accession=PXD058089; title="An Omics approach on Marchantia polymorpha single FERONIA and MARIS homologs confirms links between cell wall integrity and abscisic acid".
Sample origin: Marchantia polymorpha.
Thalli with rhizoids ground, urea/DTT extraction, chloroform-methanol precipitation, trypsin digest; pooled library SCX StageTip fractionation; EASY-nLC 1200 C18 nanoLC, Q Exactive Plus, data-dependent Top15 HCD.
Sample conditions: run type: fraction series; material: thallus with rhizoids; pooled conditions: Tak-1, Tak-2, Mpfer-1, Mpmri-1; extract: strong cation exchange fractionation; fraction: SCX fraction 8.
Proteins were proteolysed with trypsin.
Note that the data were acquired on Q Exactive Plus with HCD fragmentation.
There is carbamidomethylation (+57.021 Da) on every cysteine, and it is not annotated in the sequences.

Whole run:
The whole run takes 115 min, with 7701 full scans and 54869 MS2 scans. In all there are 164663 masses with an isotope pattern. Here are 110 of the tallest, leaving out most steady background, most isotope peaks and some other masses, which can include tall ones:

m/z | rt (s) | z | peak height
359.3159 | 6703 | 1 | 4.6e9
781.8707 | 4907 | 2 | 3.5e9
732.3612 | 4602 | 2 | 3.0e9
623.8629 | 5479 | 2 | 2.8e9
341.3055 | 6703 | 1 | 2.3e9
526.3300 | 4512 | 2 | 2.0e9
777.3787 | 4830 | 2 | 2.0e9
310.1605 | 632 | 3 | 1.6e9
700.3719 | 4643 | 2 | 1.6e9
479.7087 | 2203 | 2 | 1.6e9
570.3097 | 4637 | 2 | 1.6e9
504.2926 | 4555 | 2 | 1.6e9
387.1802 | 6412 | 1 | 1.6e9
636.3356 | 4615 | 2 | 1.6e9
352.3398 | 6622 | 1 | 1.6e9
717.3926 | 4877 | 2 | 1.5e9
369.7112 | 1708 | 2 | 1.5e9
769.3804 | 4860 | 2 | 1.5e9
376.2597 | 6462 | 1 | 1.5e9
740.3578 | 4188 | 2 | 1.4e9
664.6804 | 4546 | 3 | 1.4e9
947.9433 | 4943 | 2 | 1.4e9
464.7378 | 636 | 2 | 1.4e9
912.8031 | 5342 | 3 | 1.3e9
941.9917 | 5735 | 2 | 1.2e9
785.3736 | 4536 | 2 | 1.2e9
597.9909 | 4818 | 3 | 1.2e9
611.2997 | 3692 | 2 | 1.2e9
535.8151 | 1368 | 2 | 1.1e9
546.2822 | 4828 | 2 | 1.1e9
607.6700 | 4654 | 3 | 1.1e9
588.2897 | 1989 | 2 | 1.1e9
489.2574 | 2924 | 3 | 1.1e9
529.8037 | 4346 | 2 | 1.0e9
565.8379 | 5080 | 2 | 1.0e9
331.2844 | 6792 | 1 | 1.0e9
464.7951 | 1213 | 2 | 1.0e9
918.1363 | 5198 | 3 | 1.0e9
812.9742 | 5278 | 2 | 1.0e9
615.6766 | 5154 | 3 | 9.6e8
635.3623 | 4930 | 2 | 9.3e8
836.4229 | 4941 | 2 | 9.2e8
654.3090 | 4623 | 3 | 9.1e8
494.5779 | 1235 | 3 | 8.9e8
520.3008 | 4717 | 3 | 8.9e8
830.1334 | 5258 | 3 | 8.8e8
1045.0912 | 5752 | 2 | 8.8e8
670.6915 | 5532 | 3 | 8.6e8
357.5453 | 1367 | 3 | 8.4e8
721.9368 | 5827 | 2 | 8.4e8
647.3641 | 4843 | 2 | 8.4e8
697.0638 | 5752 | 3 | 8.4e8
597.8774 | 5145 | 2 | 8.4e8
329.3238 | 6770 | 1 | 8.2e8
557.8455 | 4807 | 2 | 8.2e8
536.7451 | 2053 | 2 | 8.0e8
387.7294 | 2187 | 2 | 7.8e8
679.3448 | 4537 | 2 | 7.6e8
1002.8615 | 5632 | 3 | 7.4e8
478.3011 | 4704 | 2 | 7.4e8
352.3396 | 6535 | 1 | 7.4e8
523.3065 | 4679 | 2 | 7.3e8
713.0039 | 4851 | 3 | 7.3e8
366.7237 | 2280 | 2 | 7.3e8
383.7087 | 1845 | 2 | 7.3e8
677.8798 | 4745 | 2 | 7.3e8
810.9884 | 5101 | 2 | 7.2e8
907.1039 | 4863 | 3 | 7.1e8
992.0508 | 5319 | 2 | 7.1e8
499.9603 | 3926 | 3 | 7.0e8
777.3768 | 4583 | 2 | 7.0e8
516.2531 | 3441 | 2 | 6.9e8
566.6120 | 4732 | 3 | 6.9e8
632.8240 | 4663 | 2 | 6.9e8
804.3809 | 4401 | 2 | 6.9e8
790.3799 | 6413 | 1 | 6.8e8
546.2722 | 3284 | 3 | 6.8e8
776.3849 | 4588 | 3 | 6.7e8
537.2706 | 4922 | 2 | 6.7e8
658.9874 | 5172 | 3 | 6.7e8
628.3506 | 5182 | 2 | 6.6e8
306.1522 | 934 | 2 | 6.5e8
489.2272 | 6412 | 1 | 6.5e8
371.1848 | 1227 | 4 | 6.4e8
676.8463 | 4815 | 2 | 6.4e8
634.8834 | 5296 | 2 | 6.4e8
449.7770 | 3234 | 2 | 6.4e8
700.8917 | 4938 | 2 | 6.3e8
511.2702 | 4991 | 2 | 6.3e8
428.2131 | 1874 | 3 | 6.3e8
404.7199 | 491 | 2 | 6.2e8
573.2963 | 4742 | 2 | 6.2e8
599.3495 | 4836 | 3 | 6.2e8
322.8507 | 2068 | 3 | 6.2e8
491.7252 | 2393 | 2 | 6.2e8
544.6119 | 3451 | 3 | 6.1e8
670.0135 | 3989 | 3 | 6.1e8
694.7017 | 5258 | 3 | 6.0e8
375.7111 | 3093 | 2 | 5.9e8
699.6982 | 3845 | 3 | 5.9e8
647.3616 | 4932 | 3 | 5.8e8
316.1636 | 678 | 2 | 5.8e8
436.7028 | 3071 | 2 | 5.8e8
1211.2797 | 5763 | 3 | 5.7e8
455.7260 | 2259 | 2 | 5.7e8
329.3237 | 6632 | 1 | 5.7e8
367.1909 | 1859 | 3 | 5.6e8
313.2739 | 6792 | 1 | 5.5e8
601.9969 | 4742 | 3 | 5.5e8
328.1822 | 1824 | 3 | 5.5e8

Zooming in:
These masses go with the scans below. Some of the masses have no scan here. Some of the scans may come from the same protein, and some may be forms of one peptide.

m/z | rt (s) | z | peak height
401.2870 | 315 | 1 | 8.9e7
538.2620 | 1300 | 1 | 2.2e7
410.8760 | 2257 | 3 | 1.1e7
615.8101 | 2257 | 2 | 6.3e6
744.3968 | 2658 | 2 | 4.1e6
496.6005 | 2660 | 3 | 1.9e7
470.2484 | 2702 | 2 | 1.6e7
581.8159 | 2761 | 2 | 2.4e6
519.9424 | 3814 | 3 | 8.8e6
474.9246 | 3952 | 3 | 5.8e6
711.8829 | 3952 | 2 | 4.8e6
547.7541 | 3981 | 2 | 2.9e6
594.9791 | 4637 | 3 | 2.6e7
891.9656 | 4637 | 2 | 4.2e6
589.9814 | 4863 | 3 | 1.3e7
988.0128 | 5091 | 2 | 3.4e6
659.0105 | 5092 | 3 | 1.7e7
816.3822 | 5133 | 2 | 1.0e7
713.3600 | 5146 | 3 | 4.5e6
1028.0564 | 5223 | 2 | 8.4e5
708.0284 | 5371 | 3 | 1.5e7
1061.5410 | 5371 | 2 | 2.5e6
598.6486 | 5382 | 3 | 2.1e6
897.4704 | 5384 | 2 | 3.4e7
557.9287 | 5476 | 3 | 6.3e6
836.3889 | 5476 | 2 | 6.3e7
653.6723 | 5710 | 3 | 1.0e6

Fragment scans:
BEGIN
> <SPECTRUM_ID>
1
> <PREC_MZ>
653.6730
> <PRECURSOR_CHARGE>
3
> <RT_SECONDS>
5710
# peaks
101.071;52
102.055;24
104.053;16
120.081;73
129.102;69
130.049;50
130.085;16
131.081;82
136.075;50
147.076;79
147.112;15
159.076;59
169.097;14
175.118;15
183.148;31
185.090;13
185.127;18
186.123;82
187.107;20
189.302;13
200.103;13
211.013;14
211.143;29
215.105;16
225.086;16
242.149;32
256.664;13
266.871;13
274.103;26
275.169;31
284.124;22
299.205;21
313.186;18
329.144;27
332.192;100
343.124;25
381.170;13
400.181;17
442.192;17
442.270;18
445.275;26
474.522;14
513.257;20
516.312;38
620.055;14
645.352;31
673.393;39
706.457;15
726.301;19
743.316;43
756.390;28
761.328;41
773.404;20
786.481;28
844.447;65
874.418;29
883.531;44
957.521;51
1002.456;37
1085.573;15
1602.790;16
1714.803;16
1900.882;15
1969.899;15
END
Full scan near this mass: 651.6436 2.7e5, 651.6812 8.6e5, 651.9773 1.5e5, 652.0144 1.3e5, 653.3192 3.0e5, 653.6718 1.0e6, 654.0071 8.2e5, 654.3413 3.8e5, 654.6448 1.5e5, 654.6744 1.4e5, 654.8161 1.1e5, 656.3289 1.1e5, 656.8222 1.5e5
Best match: SADSVETALQIAQEALGKQ
Posterior probability: 0.99
Next best: n/a
Fragment annotation: imm(Q) at 101.07, imm(E) at 102.06, y1-NH3 at 130.05, a2 at 131.08, y1 at 147.08, b2 at 159.08, int. SV-H2O at 169.10, int. AL at 185.13, int. GK at 186.12, int. SV at 187.11, int. AQ at 200.10, int. LQ at 242.15, b3 at 274.10, y2 at 275.17, int. LGK at 299.21, int. ALQ at 313.19, int. AQE at 329.14, y3 at 332.19, b4-H2O at 343.12, int. AQEA at 400.18, b5-H2O at 442.19, y4 at 445.28, y5 at 516.31, y6 at 645.35, b8-H2O at 743.32, y7-NH3 at 756.39, b8 at 761.33, y7 at 773.40, y8 at 844.45, b9 at 874.42, y9 at 957.52, b10 at 1002.46, y10 at 1085.57

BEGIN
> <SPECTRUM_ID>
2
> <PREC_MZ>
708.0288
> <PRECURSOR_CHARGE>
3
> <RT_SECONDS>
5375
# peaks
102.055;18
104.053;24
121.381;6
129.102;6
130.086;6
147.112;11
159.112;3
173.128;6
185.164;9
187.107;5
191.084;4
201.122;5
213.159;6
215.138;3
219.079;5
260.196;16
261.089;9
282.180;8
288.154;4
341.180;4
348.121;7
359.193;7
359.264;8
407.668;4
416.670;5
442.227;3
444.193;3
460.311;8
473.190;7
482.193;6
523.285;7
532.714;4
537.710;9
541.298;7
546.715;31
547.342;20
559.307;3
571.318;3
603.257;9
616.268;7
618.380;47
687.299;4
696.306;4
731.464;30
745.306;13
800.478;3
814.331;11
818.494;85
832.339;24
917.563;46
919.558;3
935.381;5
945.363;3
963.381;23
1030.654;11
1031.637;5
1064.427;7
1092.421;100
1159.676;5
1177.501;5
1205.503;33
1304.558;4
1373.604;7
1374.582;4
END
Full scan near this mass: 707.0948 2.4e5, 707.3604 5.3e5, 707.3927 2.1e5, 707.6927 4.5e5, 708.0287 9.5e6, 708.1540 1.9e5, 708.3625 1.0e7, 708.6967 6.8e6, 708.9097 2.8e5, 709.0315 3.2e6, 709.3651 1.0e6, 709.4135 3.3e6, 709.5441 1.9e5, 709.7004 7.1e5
Best match: SRNEEESMEIVSLASTVLK
Posterior probability: 0.99
Next best: n/a
Fragment annotation: imm(E) at 102.06, imm(M) at 104.05, y1-H2O at 129.10, y1-NH3 at 130.09, y1 at 147.11, int. VS-CO at 159.11, int. SL-CO at 173.13, int. IV-CO at 185.16, int. VS at 187.11, int. SM-CO at 191.08, int. SL at 201.12, int. IV at 213.16, int. SM at 219.08, y2 at 260.20, int. ME at 261.09, int. STV at 288.15, int. ESM at 348.12, int. SLAS at 359.19, y3 at 359.26, b7-H2O^2 at 407.67, b7^2 at 416.67, y4 at 460.31, b8-H2O^2 at 473.19, b8^2 at 482.19, b9-H2O^2 at 537.71, b9^2 at 546.72, y5 at 547.34, b10^2 at 603.26, b5 at 616.27, y6 at 618.38, b12-H2O^2 at 687.30, b12^2 at 696.31, y7 at 731.46, b6 at 745.31, y8-H2O at 800.48, b7-H2O at 814.33, y8 at 818.49, b7 at 832.34, y9 at 917.56, a8 at 935.38, b8-H2O at 945.36, b8 at 963.38, y10 at 1030.65, a9 at 1064.43, b9 at 1092.42, b10 at 1205.50, b12-H2O at 1373.60, b12-NH3 at 1374.58

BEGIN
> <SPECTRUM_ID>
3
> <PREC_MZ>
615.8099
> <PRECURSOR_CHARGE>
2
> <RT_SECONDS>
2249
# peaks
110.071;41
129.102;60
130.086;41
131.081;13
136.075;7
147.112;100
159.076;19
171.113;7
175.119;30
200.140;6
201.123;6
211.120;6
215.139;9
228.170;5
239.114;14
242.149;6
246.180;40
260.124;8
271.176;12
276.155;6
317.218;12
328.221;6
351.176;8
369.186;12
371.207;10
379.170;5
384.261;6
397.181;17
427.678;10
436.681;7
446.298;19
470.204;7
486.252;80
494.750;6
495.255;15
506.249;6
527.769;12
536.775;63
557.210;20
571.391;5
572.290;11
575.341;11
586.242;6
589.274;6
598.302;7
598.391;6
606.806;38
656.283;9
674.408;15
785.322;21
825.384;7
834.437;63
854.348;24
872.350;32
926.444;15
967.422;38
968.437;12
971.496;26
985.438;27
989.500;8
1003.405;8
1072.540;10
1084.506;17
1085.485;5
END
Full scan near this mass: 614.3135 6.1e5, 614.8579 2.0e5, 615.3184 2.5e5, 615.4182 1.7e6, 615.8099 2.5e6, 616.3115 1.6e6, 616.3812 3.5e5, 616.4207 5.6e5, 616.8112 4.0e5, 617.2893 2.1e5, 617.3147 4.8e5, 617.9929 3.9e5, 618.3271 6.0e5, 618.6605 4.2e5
Best match: SATHCVESLVK
Posterior probability: 0.99
Next best: n/a
Fragment annotation: imm(H) at 110.07, y1-H2O at 129.10, y1-NH3 at 130.09, a2 at 131.08, y1 at 147.11, b2 at 159.08, int. SL at 201.12, int. TH-CO at 211.12, y2-H2O at 228.17, int. TH at 239.11, y2 at 246.18, b3 at 260.12, a4 at 369.19, b4-H2O at 379.17, b4 at 397.18, b8-H2O^2 at 427.68, b8^2 at 436.68, y4 at 446.30, y8^2 at 486.25, y9-H2O^2 at 527.77, y9^2 at 536.78, b5 at 557.21, y10^2 at 572.29, y5 at 575.34, precursor-H2O^2 at 606.81, b6 at 656.28, y6 at 674.41, b7 at 785.32, y7 at 834.44, b8-H2O at 854.35, b8 at 872.35, b9-H2O at 967.42, y8 at 971.50, b9 at 985.44, y9 at 1072.54, b10 at 1084.51

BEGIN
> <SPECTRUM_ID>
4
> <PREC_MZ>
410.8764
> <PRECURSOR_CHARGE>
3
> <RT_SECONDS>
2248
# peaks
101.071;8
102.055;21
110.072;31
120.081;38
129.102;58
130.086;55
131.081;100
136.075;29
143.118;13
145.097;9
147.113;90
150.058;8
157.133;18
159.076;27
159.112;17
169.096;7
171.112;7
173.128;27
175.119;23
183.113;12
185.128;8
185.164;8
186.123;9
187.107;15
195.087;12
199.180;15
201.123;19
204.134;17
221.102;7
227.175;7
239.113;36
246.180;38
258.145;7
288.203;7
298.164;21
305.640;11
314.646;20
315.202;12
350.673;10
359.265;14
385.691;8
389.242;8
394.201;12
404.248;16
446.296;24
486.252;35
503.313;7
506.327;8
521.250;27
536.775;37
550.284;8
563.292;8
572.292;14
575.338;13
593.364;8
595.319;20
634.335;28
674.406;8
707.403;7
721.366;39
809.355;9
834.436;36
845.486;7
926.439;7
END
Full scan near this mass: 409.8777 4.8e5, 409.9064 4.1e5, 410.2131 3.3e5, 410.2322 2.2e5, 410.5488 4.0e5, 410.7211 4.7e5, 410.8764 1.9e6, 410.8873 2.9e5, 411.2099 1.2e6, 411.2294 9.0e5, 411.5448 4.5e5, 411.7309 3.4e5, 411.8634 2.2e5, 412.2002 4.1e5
Same neutral mass as scan 3, at another charge and at about the same time. Recurring here: scan 3's y2, y4, y5, y6, y7, y8^2, y9^2 and y10^2.
Best match: SATHCVESLVK
Posterior probability: 0.99
Next best: n/a
Fragment annotation: imm(E) at 102.06, imm(H) at 110.07, y1-H2O at 129.10, y1-NH3 at 130.09, a2 at 131.08, y1 at 147.11, b2 at 159.08, int. SL-CO at 173.13, int. SL-H2O at 183.11, int. SL at 201.12, int. TH-H2O at 221.10, int. TH at 239.11, y2 at 246.18, y3 at 359.27, y4 at 446.30, y8^2 at 486.25, y9^2 at 536.78, y10-H2O^2 at 563.29, y10^2 at 572.29, y5 at 575.34, y6 at 674.41, y7 at 834.44

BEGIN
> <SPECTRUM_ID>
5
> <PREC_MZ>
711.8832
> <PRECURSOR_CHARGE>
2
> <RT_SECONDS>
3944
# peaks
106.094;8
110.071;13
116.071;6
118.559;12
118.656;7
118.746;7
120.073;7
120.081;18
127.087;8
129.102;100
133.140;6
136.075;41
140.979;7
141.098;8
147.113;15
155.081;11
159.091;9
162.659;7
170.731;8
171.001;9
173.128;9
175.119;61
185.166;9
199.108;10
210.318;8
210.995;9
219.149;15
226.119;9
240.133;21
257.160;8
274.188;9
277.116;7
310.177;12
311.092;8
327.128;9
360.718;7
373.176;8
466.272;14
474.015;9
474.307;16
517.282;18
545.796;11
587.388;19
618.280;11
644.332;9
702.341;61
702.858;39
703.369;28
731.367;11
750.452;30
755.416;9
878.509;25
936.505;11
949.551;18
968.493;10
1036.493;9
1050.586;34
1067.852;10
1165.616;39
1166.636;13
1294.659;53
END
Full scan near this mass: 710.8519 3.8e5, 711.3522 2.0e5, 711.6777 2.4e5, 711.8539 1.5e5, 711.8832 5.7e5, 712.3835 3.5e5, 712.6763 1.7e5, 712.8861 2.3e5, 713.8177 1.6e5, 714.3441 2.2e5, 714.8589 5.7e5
Best match: KEDTAQYLSLVR
Posterior probability: 0.99
Next best: n/a
Fragment annotation: imm(Y) at 136.08, y1 at 175.12, b2-H2O at 240.13, y2-NH3 at 257.16, y2 at 274.19, b3 at 373.18, y8-H2O^2 at 466.27, y4 at 474.31, y9-NH3^2 at 517.28, y5 at 587.39, precursor-NH3^2 at 703.37, y6 at 750.45, y7 at 878.51, y8 at 949.55, b9 at 1036.49, y9 at 1050.59, y10 at 1165.62, y11 at 1294.66

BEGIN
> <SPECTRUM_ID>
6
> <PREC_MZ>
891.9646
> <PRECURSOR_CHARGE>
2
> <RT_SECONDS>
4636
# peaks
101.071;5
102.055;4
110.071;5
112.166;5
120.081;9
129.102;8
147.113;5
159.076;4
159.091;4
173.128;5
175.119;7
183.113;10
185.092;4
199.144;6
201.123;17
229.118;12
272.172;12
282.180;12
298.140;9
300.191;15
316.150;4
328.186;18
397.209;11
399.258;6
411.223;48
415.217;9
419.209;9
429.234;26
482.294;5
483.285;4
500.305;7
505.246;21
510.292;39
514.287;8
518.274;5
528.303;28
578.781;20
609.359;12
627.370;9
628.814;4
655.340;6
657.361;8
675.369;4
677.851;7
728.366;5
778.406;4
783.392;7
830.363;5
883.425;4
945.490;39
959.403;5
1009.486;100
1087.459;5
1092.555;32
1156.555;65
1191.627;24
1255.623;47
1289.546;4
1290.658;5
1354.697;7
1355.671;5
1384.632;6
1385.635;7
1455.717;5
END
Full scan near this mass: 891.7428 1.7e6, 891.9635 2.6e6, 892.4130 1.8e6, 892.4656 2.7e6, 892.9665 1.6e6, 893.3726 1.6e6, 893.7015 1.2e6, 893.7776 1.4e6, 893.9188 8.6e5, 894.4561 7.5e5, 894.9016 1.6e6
Best match: LDVTVVFPEQHVM[Oxidation]PR
Posterior probability: 0.99
Next best: n/a
Fragment annotation: imm(Q) at 101.07, imm(E) at 102.06, imm(H) at 110.07, imm(F) at 120.08, y1 at 175.12, int. VV at 199.14, a2 at 201.12, b2 at 229.12, y2 at 272.17, int. DVT-H2O at 298.14, a3 at 300.19, int. DVT at 316.15, b3 at 328.19, int. VTVV at 399.26, b4-H2O at 411.22, int. DVTV at 415.22, y3 at 419.21, b4 at 429.23, a5 at 500.31, y8^2 at 505.25, b5-H2O at 510.29, y4 at 518.27, b5 at 528.30, y9^2 at 578.78, b6-H2O at 609.36, b6 at 627.37, y5 at 655.34, y11^2 at 677.85, y6 at 783.39, y8-CH4SO at 945.49, y8 at 1009.49, y9-CH4SO at 1092.56, y9 at 1156.56, y10-CH4SO at 1191.63, y10 at 1255.62, y11 at 1354.70

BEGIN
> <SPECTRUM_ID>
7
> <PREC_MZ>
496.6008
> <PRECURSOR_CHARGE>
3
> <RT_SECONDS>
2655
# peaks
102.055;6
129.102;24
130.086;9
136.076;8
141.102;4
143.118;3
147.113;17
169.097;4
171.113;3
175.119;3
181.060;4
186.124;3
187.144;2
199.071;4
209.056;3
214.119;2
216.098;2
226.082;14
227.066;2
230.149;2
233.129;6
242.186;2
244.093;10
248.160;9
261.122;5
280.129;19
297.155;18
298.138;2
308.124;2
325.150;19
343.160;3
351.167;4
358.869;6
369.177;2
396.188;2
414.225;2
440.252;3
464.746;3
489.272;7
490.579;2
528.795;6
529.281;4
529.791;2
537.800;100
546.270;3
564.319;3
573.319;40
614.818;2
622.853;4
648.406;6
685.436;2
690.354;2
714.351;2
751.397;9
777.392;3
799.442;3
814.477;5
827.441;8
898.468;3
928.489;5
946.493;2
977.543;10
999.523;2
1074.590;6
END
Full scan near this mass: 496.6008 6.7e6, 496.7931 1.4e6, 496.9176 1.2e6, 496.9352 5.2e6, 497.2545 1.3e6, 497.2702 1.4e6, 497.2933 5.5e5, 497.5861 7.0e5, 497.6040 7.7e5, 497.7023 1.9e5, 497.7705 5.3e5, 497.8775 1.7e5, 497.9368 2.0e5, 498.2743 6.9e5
Best match: ENVAPYERPALTK
Posterior probability: 0.99
Next best: n/a
Fragment annotation: a1 at 102.06, y1-H2O at 129.10, y1-NH3 at 130.09, imm(Y) at 136.08, int. AP-CO at 141.10, int. VA-CO at 143.12, y1 at 147.11, int. AP at 169.10, int. VA at 171.11, int. NV-CO at 186.12, int. NV at 214.12, a2 at 216.10, b2-H2O at 226.08, b2-NH3 at 227.07, y2-H2O at 230.15, int. PY-CO at 233.13, b2 at 244.09, y2 at 248.16, int. PY at 261.12, b3-H2O at 325.15, b3 at 343.16, b4-H2O at 396.19, y8^2 at 489.27, y9-H2O^2 at 528.80, y9^2 at 537.80, int. PYER at 546.27, y10-H2O^2 at 564.32, y10^2 at 573.32, y11^2 at 622.85, y6 at 685.44, y7 at 814.48, y8 at 977.54, y9 at 1074.59

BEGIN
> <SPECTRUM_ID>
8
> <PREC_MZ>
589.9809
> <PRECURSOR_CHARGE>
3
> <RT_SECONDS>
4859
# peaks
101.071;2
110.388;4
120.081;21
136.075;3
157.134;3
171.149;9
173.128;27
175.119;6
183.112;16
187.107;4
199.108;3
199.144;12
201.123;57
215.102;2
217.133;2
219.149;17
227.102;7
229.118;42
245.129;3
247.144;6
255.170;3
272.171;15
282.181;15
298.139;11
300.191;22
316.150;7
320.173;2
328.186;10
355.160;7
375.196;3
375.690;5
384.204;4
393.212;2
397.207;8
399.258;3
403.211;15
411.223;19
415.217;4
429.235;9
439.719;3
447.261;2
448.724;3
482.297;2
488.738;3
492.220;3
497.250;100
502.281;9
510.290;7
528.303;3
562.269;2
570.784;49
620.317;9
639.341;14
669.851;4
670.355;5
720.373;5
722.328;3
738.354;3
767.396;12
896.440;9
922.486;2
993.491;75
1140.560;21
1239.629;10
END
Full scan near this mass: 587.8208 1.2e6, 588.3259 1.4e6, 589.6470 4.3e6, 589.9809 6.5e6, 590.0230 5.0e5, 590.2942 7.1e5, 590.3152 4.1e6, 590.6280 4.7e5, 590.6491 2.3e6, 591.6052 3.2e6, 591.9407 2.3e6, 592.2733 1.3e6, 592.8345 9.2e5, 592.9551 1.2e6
Best match: LDVTVVFPEQHVMPR at M+1
Posterior probability: 0.99
Next best: n/a
Fragment annotation: imm(Q) at 101.07, imm(F) at 120.08, int. VV-CO at 171.15, y1 at 175.12, int. DV-CO at 187.11, int. PE-CO at 199.11, int. VV at 199.14, a2 at 201.12, int. DV at 215.10, int. FP-CO at 217.13, int. VF-CO at 219.15, int. PE at 227.10, b2 at 229.12, int. FP at 245.13, int. VF at 247.14, y2 at 272.17, int. DVT-H2O at 298.14, a3 at 300.19, int. DVT at 316.15, y5^2 at 320.17, b3 at 328.19, int. PEQ at 355.16, y6-NH3^2 at 375.69, y6^2 at 384.20, int. VTVV at 399.26, y3 at 403.21, b4-H2O at 411.22, int. DVTV at 415.22, b4 at 429.24, y7-H2O^2 at 439.72, int. TVVF at 447.26, y7^2 at 448.72, y8-NH3^2 at 488.74, int. PEQH at 492.22, y8^2 at 497.25, y4 at 502.28, b5-H2O at 510.29, b5 at 528.30, y9-NH3^2 at 562.27, y9^2 at 570.78, y10^2 at 620.32, y5 at 639.34, y11^2 at 669.85, y11^2 isotope at 670.36, y12^2 at 720.37, int. PEQHVM at 722.33, y6 at 767.40, y7 at 896.44, y8 at 993.49, y9 at 1140.56, y10 at 1239.63

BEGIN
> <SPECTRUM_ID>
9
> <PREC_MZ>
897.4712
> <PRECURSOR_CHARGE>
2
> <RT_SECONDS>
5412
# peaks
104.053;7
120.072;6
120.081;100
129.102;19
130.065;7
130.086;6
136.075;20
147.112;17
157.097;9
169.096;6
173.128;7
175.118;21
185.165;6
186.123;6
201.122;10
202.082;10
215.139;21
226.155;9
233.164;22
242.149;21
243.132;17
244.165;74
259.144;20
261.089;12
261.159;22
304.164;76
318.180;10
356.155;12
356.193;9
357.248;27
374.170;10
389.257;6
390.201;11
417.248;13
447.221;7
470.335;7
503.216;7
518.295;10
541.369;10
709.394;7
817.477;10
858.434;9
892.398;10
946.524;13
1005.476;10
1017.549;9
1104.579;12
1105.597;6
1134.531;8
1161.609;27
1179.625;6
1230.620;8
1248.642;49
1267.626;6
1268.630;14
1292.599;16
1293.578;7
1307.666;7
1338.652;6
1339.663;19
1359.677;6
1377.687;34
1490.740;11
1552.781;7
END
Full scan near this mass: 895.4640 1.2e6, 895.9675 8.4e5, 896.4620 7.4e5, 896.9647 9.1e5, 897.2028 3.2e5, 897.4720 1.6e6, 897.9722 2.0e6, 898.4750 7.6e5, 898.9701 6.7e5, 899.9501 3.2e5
Best match: GVFLESGSAEEFALLPK
Posterior probability: 0.99
Next best: n/a
Fragment annotation: imm(F) at 120.08, a2 at 129.10, y1-NH3 at 130.09, y1 at 147.11, b2 at 157.10, int. LE-CO at 215.14, y2-H2O at 226.16, int. FL-CO at 233.16, int. LE at 243.13, y2 at 244.17, int. FL at 261.16, b3 at 304.16, y3 at 357.25, int. FLE at 390.20, b4 at 417.25, y4 at 470.34, y5 at 541.37, y7 at 817.48, y8 at 946.52, y9 at 1017.55, y10 at 1104.58, y11 at 1161.61, y12-H2O at 1230.62, y12 at 1248.64, y13-H2O at 1359.68, y13 at 1377.69

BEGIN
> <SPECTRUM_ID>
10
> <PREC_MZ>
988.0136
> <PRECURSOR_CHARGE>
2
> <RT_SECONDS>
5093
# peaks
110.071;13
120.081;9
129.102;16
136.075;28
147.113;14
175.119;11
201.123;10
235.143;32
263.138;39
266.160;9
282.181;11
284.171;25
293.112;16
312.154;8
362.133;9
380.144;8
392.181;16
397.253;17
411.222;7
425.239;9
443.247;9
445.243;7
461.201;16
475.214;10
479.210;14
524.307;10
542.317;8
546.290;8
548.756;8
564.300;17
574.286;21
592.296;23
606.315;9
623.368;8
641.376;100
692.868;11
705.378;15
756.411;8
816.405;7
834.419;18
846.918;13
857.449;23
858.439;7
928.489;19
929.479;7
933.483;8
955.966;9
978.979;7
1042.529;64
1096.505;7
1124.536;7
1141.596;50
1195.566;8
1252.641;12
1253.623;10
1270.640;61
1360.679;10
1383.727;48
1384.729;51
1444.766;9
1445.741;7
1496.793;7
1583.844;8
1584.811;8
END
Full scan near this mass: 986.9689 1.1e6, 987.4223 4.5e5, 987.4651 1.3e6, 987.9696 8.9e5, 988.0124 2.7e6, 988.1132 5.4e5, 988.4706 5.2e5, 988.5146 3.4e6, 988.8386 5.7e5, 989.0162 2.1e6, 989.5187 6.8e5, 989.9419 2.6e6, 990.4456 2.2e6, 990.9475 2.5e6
Best match: VYESLLEVNATDPFLHK
Posterior probability: 0.99
Next best: n/a
Fragment annotation: imm(H) at 110.07, imm(F) at 120.08, y1-H2O at 129.10, imm(Y) at 136.08, y1 at 147.11, int. SL at 201.12, a2 at 235.14, b2 at 263.14, y2-H2O at 266.16, y2 at 284.17, int. YE at 293.11, int. YES-H2O at 362.13, int. YES at 380.14, b3 at 392.18, y3 at 397.25, int. ESLL at 443.25, b4-H2O at 461.20, b4 at 479.21, a5 at 564.30, b5-H2O at 574.29, b5 at 592.30, y5 at 641.38, b6 at 705.38, y6 at 756.41, b7-H2O at 816.41, b7 at 834.42, y7 at 857.45, y8 at 928.49, y16-H2O^2 at 929.48, b8 at 933.48, y9 at 1042.53, y10 at 1141.60, y11-H2O at 1252.64, y11-NH3 at 1253.62, y11 at 1270.64, y12 at 1383.73, y12 isotope at 1384.73, y13 at 1496.79, y14 at 1583.84

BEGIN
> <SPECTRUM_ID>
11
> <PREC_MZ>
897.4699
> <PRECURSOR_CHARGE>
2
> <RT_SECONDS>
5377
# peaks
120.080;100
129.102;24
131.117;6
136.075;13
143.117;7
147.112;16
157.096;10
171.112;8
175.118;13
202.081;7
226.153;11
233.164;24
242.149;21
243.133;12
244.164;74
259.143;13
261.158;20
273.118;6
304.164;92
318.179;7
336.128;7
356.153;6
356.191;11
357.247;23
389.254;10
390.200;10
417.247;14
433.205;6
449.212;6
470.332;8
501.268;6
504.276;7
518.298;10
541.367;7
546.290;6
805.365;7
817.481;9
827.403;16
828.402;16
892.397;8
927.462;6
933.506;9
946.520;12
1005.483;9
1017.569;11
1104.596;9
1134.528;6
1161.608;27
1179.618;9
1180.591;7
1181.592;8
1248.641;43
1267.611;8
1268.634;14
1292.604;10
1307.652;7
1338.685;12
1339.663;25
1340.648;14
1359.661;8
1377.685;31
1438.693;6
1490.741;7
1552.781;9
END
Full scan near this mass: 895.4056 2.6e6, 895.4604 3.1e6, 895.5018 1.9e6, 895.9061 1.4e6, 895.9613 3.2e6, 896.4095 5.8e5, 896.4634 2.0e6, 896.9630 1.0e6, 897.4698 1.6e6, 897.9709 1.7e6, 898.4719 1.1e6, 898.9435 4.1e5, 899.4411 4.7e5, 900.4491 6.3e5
Same precursor as scan 9. Shared peaks include scan 9's y4, y5, y7, y8, y10, y11, y12 and y13.
Best match: GVFLESGSAEEFALLPK
Posterior probability: 0.99
Next best: n/a
Fragment annotation: imm(F) at 120.08, a2 at 129.10, y1 at 147.11, b2 at 157.10, y2-H2O at 226.15, int. FL-CO at 233.16, int. LE at 243.13, y2 at 244.16, int. FL at 261.16, b3 at 304.16, y3 at 357.25, a4 at 389.25, int. FLE at 390.20, b4 at 417.25, y4 at 470.33, a5 at 518.30, y5 at 541.37, b5 at 546.29, y7 at 817.48, y8 at 946.52, y10 at 1104.60, y11 at 1161.61, y12 at 1248.64, y13-H2O at 1359.66, y13 at 1377.69

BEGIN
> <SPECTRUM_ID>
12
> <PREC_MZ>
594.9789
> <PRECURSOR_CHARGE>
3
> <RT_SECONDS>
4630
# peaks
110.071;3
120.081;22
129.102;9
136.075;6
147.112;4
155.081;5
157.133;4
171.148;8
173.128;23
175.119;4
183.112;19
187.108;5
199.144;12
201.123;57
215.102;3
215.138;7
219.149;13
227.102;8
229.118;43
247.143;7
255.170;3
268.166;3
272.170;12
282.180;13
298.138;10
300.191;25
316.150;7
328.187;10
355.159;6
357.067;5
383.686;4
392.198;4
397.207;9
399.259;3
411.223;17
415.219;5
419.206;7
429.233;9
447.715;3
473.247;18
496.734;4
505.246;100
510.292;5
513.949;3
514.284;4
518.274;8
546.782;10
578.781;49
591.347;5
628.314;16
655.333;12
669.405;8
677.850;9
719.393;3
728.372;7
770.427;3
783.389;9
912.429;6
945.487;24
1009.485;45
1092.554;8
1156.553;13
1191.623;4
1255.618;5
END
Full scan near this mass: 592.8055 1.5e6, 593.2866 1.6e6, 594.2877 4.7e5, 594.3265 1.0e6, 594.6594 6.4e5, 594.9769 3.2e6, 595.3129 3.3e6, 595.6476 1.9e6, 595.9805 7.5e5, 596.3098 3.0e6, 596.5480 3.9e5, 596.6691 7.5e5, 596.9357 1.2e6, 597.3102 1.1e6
The same neutral mass as scan 6, in a different charge state and at about the same time. Shared peaks include scan 6's y5, y6, y8, y8^2, y9, y9^2, y10 and y11^2.
Best match: LDVTVVFPEQHVM[Oxidation]PR
Posterior probability: 0.99
Next best: n/a
Fragment annotation: imm(H) at 110.07, imm(F) at 120.08, int. VV-CO at 171.15, y1 at 175.12, int. DV-CO at 187.11, int. VV at 199.14, a2 at 201.12, int. DV at 215.10, int. VF-CO at 219.15, int. PE at 227.10, b2 at 229.12, int. VF at 247.14, y2 at 272.17, int. DVT-H2O at 298.14, a3 at 300.19, int. DVT at 316.15, b3 at 328.19, int. PEQ at 355.16, y6-NH3^2 at 383.69, y6^2 at 392.20, int. VTVV at 399.26, b4-H2O at 411.22, int. DVTV at 415.22, y3 at 419.21, b4 at 429.23, y7-H2O^2 at 447.72, y8-CH4SO^2 at 473.25, y8-NH3^2 at 496.73, y8^2 at 505.25, b5-H2O at 510.29, y4 at 518.27, y9-CH4SO^2 at 546.78, y9^2 at 578.78, y10^2 at 628.31, y5 at 655.33, y11^2 at 677.85, y6-CH4SO at 719.39, y12^2 at 728.37, y6 at 783.39, y7 at 912.43, y8-CH4SO at 945.49, y8 at 1009.49, y9-CH4SO at 1092.55, y9 at 1156.55, y10-CH4SO at 1191.62, y10 at 1255.62

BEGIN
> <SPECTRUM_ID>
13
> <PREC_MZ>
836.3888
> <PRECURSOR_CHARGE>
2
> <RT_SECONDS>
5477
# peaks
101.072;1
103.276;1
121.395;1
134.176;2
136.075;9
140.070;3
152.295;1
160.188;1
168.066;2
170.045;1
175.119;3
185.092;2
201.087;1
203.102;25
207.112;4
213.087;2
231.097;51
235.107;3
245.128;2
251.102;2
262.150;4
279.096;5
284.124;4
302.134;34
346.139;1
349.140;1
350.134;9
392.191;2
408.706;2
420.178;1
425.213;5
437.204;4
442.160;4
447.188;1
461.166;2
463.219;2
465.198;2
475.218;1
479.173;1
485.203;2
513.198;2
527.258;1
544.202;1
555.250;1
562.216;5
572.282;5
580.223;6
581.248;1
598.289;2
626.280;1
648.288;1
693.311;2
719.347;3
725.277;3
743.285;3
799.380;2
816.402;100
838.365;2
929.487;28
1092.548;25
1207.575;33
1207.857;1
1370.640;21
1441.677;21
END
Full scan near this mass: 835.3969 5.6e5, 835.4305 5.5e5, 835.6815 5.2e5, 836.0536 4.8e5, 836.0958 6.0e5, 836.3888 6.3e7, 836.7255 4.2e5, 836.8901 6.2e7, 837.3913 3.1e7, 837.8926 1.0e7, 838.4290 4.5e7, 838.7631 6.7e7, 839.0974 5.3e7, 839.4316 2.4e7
Best match: TEAYDYLPFFYSR
Posterior probability: 0.99
Next best: n/a
Fragment annotation: imm(Y) at 136.08, y1 at 175.12, int. EA at 201.09, a2 at 203.10, int. AY-CO at 207.11, b2-H2O at 213.09, b2 at 231.10, int. AY at 235.11, int. PF at 245.13, int. YS at 251.10, y2 at 262.15, int. YD at 279.10, b3-H2O at 284.12, b3 at 302.13, int. AYD at 350.13, y6^2 at 408.71, y3 at 425.21, a4 at 437.20, int. YDY at 442.16, b4-H2O at 447.19, b4 at 465.20, int. EAYD at 479.17, int. AYDY at 513.20, y4-NH3 at 555.25, b5-H2O at 562.22, y4 at 572.28, b5 at 580.22, y5 at 719.35, b6-H2O at 725.28, b6 at 743.29, y6-NH3 at 799.38, y6 at 816.40, b7-H2O at 838.37, y7 at 929.49, y8 at 1092.55, y9 at 1207.58, y10 at 1370.64, y11 at 1441.68

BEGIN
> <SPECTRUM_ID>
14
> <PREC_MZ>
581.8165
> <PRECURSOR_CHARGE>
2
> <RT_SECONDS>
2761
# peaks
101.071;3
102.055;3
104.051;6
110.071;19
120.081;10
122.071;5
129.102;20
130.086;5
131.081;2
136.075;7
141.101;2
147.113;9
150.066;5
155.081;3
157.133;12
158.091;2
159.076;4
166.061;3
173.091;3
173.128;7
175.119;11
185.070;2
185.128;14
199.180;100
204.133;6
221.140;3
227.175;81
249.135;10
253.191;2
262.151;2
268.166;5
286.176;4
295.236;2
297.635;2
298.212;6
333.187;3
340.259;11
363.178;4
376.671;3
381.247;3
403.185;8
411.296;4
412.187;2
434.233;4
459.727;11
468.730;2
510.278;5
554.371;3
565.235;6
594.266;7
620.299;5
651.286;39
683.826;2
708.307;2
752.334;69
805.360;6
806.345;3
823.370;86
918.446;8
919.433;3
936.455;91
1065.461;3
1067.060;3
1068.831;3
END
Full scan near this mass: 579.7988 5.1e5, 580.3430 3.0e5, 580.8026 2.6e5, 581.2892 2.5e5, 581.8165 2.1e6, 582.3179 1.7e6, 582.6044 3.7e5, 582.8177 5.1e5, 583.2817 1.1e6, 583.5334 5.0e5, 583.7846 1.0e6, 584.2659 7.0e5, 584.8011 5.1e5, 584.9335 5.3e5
Best match: LIIATGCTASR
Posterior probability: 0.99
Next best: n/a
Fragment annotation: int. TG-CO at 131.08, int. AT-H2O at 155.08, int. IA-CO at 157.13, y1-NH3 at 158.09, int. TG at 159.08, int. AT at 173.09, y1 at 175.12, int. IA at 185.13, a2 at 199.18, b2 at 227.18, y2 at 262.15, int. IAT-H2O at 268.17, int. IAT at 286.18, y5^2 at 297.64, int. IIA at 298.21, y3 at 333.19, b3 at 340.26, y7^2 at 376.67, y8-H2O^2 at 403.19, b4 at 411.30, y8^2 at 412.19, y4 at 434.23, y9-H2O^2 at 459.73, y9^2 at 468.73, y5 at 594.27, y6 at 651.29, y7 at 752.33, y8-H2O at 805.36, y8-NH3 at 806.35, y8 at 823.37, y9-H2O at 918.45, y9-NH3 at 919.43, y9 at 936.46

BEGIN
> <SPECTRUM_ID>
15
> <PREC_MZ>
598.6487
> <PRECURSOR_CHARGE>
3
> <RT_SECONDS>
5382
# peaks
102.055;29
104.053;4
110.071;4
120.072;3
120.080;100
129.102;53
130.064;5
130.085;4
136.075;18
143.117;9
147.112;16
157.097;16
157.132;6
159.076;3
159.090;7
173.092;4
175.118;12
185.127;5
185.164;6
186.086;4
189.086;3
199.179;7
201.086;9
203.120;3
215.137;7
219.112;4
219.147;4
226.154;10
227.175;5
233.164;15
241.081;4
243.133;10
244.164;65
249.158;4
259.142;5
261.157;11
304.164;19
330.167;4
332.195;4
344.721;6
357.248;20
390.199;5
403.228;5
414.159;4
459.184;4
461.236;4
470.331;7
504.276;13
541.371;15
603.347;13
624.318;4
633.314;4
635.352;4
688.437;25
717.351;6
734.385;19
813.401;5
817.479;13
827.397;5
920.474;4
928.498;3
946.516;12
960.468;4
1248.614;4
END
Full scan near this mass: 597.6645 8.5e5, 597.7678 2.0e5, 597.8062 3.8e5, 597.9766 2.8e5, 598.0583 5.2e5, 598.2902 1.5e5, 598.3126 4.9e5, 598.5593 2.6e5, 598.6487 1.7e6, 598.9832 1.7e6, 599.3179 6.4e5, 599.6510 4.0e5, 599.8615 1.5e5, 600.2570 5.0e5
Same neutral mass as scan 11, at another charge and at about the same time. The peaks in common include scan 11's b3, y1, y2, y3, y4, y5, y7 and y8.
Best match: GVFLESGSAEEFALLPK
Posterior probability: 0.99
Next best: n/a
Fragment annotation: imm(E) at 102.06, imm(F) at 120.08, a2 at 129.10, y1-NH3 at 130.09, y1 at 147.11, b2 at 157.10, int. AL-CO at 157.13, int. SA at 159.08, int. AE-CO at 173.09, int. AL at 185.13, int. LL-CO at 199.18, int. AE at 201.09, int. LE-CO at 215.14, int. FA at 219.11, y2-H2O at 226.15, int. LL at 227.18, int. FL-CO at 233.16, int. LE at 243.13, y2 at 244.16, int. FL at 261.16, b3 at 304.16, int. LES at 330.17, int. FAL at 332.20, y6^2 at 344.72, y3 at 357.25, int. FLE at 390.20, int. EFAL at 461.24, y4 at 470.33, y5 at 541.37, y6 at 688.44, y7 at 817.48, y8 at 946.52

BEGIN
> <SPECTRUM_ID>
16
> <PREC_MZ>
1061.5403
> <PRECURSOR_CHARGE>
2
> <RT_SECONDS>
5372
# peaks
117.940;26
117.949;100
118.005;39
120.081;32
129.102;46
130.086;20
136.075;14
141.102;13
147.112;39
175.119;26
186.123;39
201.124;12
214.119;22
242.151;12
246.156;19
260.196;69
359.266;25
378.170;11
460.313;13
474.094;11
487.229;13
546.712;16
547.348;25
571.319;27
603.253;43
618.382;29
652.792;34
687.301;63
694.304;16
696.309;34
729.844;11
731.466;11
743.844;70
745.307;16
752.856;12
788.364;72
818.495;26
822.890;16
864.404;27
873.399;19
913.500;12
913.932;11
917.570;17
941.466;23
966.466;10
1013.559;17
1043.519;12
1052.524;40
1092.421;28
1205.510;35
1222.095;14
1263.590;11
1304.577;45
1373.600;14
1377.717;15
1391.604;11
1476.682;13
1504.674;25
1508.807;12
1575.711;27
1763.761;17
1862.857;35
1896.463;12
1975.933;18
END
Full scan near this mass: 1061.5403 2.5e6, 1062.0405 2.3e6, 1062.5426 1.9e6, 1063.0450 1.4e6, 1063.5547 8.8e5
Same neutral mass as scan 2, at another charge and at about the same time. The peaks in common include that scan's y2, y3, y4, y5, y6, y7, y8 and y9.
Best match: SRNEEESMEIVSLASTVLK
Posterior probability: 0.99
Next best: n/a
Fragment annotation: y1-H2O at 129.10, y1-NH3 at 130.09, y1 at 147.11, int. SL at 201.12, y2 at 260.20, y3 at 359.27, y4 at 460.31, b4 at 487.23, b9^2 at 546.71, y5 at 547.35, b10^2 at 603.25, y6 at 618.38, b11^2 at 652.79, b12-H2O^2 at 687.30, b12^2 at 696.31, y7 at 731.47, b13-H2O^2 at 743.84, b6 at 745.31, b13^2 at 752.86, b14^2 at 788.36, y8 at 818.50, b15-H2O^2 at 822.89, b16-H2O^2 at 873.40, y9 at 917.57, precursor-H2O^2 at 1052.52, b9 at 1092.42, b10 at 1205.51, b11 at 1304.58, b12-H2O at 1373.60, b12 at 1391.60, b13 at 1504.67, b14 at 1575.71, b17 at 1862.86, b18 at 1975.93

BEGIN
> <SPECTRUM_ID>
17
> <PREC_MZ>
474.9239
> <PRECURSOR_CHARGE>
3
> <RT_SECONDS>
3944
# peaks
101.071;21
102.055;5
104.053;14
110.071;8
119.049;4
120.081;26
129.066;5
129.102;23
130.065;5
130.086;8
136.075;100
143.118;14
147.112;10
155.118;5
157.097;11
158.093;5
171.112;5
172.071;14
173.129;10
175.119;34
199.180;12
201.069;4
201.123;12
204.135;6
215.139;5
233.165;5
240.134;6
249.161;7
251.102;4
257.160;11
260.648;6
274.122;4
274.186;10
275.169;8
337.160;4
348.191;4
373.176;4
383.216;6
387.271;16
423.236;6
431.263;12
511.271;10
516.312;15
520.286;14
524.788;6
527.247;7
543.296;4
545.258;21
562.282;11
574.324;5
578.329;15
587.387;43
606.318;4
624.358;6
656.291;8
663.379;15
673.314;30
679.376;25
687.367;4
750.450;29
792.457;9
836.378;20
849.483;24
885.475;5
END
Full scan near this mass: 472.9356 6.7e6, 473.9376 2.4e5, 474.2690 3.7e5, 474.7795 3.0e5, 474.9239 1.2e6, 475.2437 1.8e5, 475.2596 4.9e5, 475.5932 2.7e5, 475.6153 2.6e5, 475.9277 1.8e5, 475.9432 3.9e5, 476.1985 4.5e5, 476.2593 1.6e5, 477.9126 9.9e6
The same neutral mass as scan 5, at another charge and at about the same time. The peaks in common include that scan's y1, y2, y5 and y6.
Best match: KEDTAQYLSLVR
Posterior probability: 0.99
Next best: n/a
Fragment annotation: imm(Q) at 101.07, imm(E) at 102.06, imm(Y) at 136.08, y1-NH3 at 158.09, int. LS-CO at 173.13, y1 at 175.12, int. LS at 201.12, b2-H2O at 240.13, y2-NH3 at 257.16, y2 at 274.19, b6^2 at 337.16, y3 at 387.27, b5-H2O at 527.25, b5 at 545.26, y5 at 587.39, b6-NH3 at 656.29, b6 at 673.31, y6 at 750.45, b7 at 836.38
Likely also present: VGLTFGVAGK, charge 2, m/z 474.78; its peaks: y1 at 147.11, b2 at 157.10, y2 at 204.14, y3 at 275.17, y5 at 431.26, y6 at 578.33, y7 at 679.38, y8 at 792.46, y9 at 849.48

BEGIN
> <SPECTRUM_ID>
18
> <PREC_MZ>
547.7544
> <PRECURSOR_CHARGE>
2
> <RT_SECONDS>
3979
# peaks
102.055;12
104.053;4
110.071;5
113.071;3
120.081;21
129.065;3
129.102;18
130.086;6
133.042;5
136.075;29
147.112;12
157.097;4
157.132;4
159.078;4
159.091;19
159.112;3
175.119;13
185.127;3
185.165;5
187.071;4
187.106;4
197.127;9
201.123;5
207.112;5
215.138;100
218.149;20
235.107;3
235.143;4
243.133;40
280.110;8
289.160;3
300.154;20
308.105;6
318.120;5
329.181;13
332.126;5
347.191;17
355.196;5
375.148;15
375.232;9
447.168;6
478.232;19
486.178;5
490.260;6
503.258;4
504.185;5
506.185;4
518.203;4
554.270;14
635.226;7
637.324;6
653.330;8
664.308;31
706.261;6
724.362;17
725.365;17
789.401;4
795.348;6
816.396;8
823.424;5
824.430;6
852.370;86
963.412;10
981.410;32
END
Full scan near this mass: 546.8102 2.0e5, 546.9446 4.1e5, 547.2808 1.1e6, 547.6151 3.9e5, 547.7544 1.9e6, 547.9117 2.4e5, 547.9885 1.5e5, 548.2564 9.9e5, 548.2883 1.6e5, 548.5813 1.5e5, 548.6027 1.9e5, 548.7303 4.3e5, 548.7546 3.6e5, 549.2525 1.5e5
Best match: LEGMWMEAK
Posterior probability: 0.99
Next best: n/a
Fragment annotation: imm(E) at 102.06, imm(M) at 104.05, y1-H2O at 129.10, y1-NH3 at 130.09, y1 at 147.11, int. EG-CO at 159.08, imm(W) at 159.09, int. EG at 187.07, y2-NH3 at 201.12, a2 at 215.14, y2 at 218.15, b2 at 243.13, b3 at 300.15, y3-H2O at 329.18, int. MEA at 332.13, y3 at 347.19, int. GMW at 375.15, int. WME at 447.17, y4 at 478.23, int. EGMW at 504.19, int. GMWM at 506.19, int. WMEA at 518.20, y5 at 664.31, y6 at 795.35, y7 at 852.37, y8 at 981.41

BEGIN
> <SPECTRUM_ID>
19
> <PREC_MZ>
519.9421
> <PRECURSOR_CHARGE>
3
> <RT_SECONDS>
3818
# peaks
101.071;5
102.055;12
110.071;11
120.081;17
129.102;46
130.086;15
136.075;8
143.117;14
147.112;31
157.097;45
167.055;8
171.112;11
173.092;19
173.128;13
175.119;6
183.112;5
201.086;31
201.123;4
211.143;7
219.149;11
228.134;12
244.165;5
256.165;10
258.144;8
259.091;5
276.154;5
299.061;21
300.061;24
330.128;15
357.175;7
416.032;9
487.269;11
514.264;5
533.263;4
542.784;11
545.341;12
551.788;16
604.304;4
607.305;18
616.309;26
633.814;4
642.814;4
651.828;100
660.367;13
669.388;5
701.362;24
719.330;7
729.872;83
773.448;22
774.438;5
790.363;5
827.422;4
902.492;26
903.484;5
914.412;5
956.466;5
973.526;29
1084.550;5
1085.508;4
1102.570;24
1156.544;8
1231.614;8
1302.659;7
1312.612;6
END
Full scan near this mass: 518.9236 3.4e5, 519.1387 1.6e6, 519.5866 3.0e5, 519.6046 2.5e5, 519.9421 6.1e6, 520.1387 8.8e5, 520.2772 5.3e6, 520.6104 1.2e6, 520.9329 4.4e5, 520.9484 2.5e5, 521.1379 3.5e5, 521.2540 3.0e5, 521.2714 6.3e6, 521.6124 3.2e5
Best match: VGVAEEAELDRLEK
Posterior probability: 0.99
Next best: n/a
Fragment annotation: imm(E) at 102.06, a2 at 129.10, y1-NH3 at 130.09, int. VA-CO at 143.12, y1 at 147.11, b2 at 157.10, int. VA at 171.11, int. AE-CO at 173.09, int. AE at 201.09, int. GVA at 228.13, b3 at 256.17, y2-H2O at 258.14, int. EE at 259.09, y2 at 276.15, int. AEE at 330.13, int. GVAE at 357.18, y8^2 at 487.27, precursor-NH3^3 at 514.26, y9-H2O^2 at 542.78, y4 at 545.34, y9^2 at 551.79, y10-H2O^2 at 607.31, y10^2 at 616.31, y11^2 at 651.83, y5 at 660.37, y12^2 at 701.36, y13^2 at 729.87, y6 at 773.45, y7 at 902.49, y8 at 973.53, y9-H2O at 1084.55, y9 at 1102.57, y10 at 1231.61, y11 at 1302.66

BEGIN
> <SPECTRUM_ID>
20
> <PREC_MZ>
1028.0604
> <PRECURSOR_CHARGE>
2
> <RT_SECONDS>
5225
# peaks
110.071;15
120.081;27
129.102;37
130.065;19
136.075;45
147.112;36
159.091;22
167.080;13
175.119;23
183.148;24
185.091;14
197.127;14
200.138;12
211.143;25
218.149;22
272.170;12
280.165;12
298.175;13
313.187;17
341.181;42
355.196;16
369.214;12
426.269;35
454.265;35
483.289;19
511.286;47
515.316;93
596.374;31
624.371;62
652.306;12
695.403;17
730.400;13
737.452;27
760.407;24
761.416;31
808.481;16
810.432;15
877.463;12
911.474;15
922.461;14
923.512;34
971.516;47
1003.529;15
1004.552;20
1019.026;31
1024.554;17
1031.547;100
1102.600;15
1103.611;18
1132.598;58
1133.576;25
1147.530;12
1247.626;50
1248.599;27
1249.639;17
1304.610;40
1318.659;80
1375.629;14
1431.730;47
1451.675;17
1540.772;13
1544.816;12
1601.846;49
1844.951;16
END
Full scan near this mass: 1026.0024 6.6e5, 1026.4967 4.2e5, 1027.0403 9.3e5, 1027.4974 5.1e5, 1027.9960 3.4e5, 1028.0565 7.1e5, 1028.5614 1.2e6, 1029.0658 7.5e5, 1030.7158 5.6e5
Best match: IPSGVGLLADTPGFSQPSLAK
Posterior probability: 0.99
Next best: n/a
Fragment annotation: imm(F) at 120.08, y1-H2O at 129.10, y1 at 147.11, int. PS-H2O at 167.08, a2 at 183.15, int. PS at 185.09, y2-H2O at 200.14, b2 at 211.14, y2 at 218.15, b3-H2O at 280.17, b3 at 298.18, int. PSGV at 341.18, b4 at 355.20, int. PSLA at 369.21, a5 at 426.27, b5 at 454.27, a6 at 483.29, b6 at 511.29, y5 at 515.32, a7 at 596.37, b7 at 624.37, y7 at 730.40, b8 at 737.45, b9 at 808.48, y8 at 877.46, b10 at 923.51, y20^2 at 971.52, b11 at 1024.55, y10 at 1031.55, b12-H2O at 1103.61, y11 at 1132.60, y12 at 1247.63, y13 at 1318.66, y14 at 1431.73, b16 at 1540.77, y15 at 1544.82, y16 at 1601.85, y19 at 1844.95

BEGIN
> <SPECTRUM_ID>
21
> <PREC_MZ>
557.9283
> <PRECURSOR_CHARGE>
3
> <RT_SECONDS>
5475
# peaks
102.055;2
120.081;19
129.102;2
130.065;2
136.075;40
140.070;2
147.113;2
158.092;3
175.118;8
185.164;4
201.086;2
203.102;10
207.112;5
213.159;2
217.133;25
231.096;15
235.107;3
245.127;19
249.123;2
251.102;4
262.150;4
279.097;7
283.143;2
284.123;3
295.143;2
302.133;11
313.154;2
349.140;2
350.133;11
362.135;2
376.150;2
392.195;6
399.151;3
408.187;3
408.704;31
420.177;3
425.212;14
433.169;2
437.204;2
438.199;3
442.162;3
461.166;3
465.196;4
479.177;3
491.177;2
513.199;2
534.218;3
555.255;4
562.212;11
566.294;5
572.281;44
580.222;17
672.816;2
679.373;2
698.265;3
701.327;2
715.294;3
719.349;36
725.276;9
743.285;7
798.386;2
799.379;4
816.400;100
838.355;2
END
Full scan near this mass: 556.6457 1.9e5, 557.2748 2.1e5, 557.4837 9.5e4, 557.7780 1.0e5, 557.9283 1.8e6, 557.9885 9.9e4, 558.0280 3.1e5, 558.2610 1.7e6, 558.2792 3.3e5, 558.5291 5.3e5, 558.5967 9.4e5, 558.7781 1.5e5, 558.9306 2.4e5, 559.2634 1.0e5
The same neutral mass as scan 13, at another charge and at about the same time. The peaks in common include scan 13's b6, y1, y2, y3, y4, y5, y6 and y6^2.
Best match: TEAYDYLPFFYSR
Posterior probability: 0.99
Next best: n/a
Fragment annotation: imm(E) at 102.06, imm(F) at 120.08, imm(Y) at 136.08, y1-NH3 at 158.09, y1 at 175.12, int. EA at 201.09, a2 at 203.10, int. AY-CO at 207.11, int. PF-CO at 217.13, b2 at 231.10, int. AY at 235.11, int. PF at 245.13, int. YS at 251.10, y2 at 262.15, int. YD at 279.10, b3-H2O at 284.12, int. FF at 295.14, b3 at 302.13, int. AYD at 350.13, int. PFF at 392.20, y3-NH3 at 408.19, y6^2 at 408.70, y3 at 425.21, a4 at 437.20, int. YDY at 442.16, b4 at 465.20, int. EAYD at 479.18, int. AYDY at 513.20, y4-NH3 at 555.26, b5-H2O at 562.21, y4 at 572.28, b5 at 580.22, a6 at 715.29, y5 at 719.35, b6-H2O at 725.28, b6 at 743.29, y6-H2O at 798.39, y6-NH3 at 799.38, y6 at 816.40, b7-H2O at 838.36

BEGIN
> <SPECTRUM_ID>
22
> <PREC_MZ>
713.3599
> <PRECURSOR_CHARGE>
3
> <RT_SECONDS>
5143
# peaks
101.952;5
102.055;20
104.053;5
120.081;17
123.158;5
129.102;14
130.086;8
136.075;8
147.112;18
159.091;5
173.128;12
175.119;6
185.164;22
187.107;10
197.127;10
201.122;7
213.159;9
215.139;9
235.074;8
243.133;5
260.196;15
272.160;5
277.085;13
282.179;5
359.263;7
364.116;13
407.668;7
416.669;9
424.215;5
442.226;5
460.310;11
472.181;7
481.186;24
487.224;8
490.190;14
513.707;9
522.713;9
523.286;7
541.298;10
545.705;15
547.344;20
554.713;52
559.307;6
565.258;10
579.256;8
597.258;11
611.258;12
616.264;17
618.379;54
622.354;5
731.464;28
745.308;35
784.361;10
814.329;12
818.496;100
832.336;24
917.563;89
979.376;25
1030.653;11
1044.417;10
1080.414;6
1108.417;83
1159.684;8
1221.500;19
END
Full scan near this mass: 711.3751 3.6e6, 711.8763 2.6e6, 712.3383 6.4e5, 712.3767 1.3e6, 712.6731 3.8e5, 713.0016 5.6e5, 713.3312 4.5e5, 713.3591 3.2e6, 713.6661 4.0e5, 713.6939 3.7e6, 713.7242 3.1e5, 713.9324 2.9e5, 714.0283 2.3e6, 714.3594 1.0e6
Relative to scan 16, the neutral mass is about 15.99 Da heavier. Recurring here: that scan's y2, y3, y4, y5, y6, y7, y8 and y9. Shifted by that mass, divided by the ion's charge: that scan's b9 to 1108.42, b9^2 to 554.71, b10 to 1221.50, b10^2 to 611.26.
Best match: SRNEEESM[Oxidation]EIVSLASTVLK
Posterior probability: 0.99
Next best: n/a
Fragment annotation: imm(E) at 102.06, imm(M) at 104.05, y1-H2O at 129.10, y1-NH3 at 130.09, y1 at 147.11, int. SL-CO at 173.13, int. IV-CO at 185.16, int. VS at 187.11, int. SL at 201.12, int. IV at 213.16, int. EI-CO at 215.14, int. SM[Oxidation] at 235.07, int. EI at 243.13, y2 at 260.20, int. SLA at 272.16, int. M[Oxidation]E at 277.09, y3 at 359.26, int. ESM[Oxidation] at 364.12, b7-H2O^2 at 407.67, b7^2 at 416.67, y4 at 460.31, b8-H2O^2 at 481.19, b4 at 487.22, b8^2 at 490.19, b9-H2O^2 at 545.71, y5 at 547.34, b9^2 at 554.71, b10^2 at 611.26, b5 at 616.26, y6 at 618.38, y7 at 731.46, b6 at 745.31, b7-H2O at 814.33, y8 at 818.50, b7 at 832.34, y9 at 917.56, b8 at 979.38, y10 at 1030.65, b9-CH4SO at 1044.42, b9 at 1108.42, y11 at 1159.68, b10 at 1221.50

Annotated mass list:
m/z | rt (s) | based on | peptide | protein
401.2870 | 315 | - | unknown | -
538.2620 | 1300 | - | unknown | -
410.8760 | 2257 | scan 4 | SATHCVESLVK | monodehydroascorbate reductase (NADH) (A0AAF6BWS7)
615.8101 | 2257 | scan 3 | SATHCVESLVK | monodehydroascorbate reductase (NADH) (A0AAF6BWS7)
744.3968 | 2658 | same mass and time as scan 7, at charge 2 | ENVAPYERPALTK | monodehydroascorbate reductase (NADH) (A0AAF6BWS7)
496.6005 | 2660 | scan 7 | ENVAPYERPALTK | monodehydroascorbate reductase (NADH) (A0AAF6BWS7)
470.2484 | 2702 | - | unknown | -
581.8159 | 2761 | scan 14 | LIIATGCTASR | monodehydroascorbate reductase (NADH) (A0AAF6BWS7)
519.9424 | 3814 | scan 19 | VGVAEEAELDRLEK | ER membrane protein complex subunit 2 (A0A176WIM9)
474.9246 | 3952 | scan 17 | KEDTAQYLSLVR | ER membrane protein complex subunit 2 (A0A176WIM9)
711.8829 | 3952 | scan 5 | KEDTAQYLSLVR | ER membrane protein complex subunit 2 (A0A176WIM9)
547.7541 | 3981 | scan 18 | LEGMWMEAK | ER membrane protein complex subunit 2 (A0A176WIM9)
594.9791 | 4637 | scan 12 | LDVTVVFPEQHVM[Oxidation]PR | monodehydroascorbate reductase (NADH) (A0AAF6BWS7)
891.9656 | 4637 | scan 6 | LDVTVVFPEQHVM[Oxidation]PR | monodehydroascorbate reductase (NADH) (A0AAF6BWS7)
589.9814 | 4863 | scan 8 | LDVTVVFPEQHVMPR at M+1 | monodehydroascorbate reductase (NADH) (A0AAF6BWS7)
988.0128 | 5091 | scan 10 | VYESLLEVNATDPFLHK | ER membrane protein complex subunit 2 (A0A176WIM9)
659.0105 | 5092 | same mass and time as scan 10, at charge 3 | VYESLLEVNATDPFLHK | ER membrane protein complex subunit 2 (A0A176WIM9)
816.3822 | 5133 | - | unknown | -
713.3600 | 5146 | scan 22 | SRNEEESM[Oxidation]EIVSLASTVLK | ER membrane protein complex subunit 2 (A0A176WIM9)
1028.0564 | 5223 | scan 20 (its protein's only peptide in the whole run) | IPSGVGLLADTPGFSQPSLAK | EngC GTPase domain-containing protein (A0A176W965) (rests on one peptide)
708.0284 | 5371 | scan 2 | SRNEEESMEIVSLASTVLK | ER membrane protein complex subunit 2 (A0A176WIM9)
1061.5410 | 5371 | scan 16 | SRNEEESMEIVSLASTVLK | ER membrane protein complex subunit 2 (A0A176WIM9)
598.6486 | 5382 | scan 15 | GVFLESGSAEEFALLPK | monodehydroascorbate reductase (NADH) (A0AAF6BWS7)
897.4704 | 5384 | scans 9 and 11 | GVFLESGSAEEFALLPK | monodehydroascorbate reductase (NADH) (A0AAF6BWS7)
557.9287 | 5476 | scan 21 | TEAYDYLPFFYSR | monodehydroascorbate reductase (NADH) (A0AAF6BWS7)
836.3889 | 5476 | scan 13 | TEAYDYLPFFYSR | monodehydroascorbate reductase (NADH) (A0AAF6BWS7)
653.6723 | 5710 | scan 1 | SADSVETALQIAQEALGKQ | monodehydroascorbate reductase (NADH) (A0AAF6BWS7)

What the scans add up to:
- Scans 1, 3, 4, 6, 7, 8, 9, 11, 12, 13, 14, 15 and 21: 7 peptides of monodehydroascorbate reductase (NADH) (Mp_7g06510, A0AAF6BWS7). These scans cover residues 88-100, 168-178, 233-247, 368-378, 381-393, 438-454 and 469-487 of its 492 residues.
- Scans 2, 5, 10, 16, 17, 18, 19 and 22: 5 peptides of ER membrane protein complex subunit 2 (AXG93_3218s1240, A0A176WIM9). These scans cover residues 2-15, 22-33, 104-112, 121-137 and 317-335 of its 360 residues.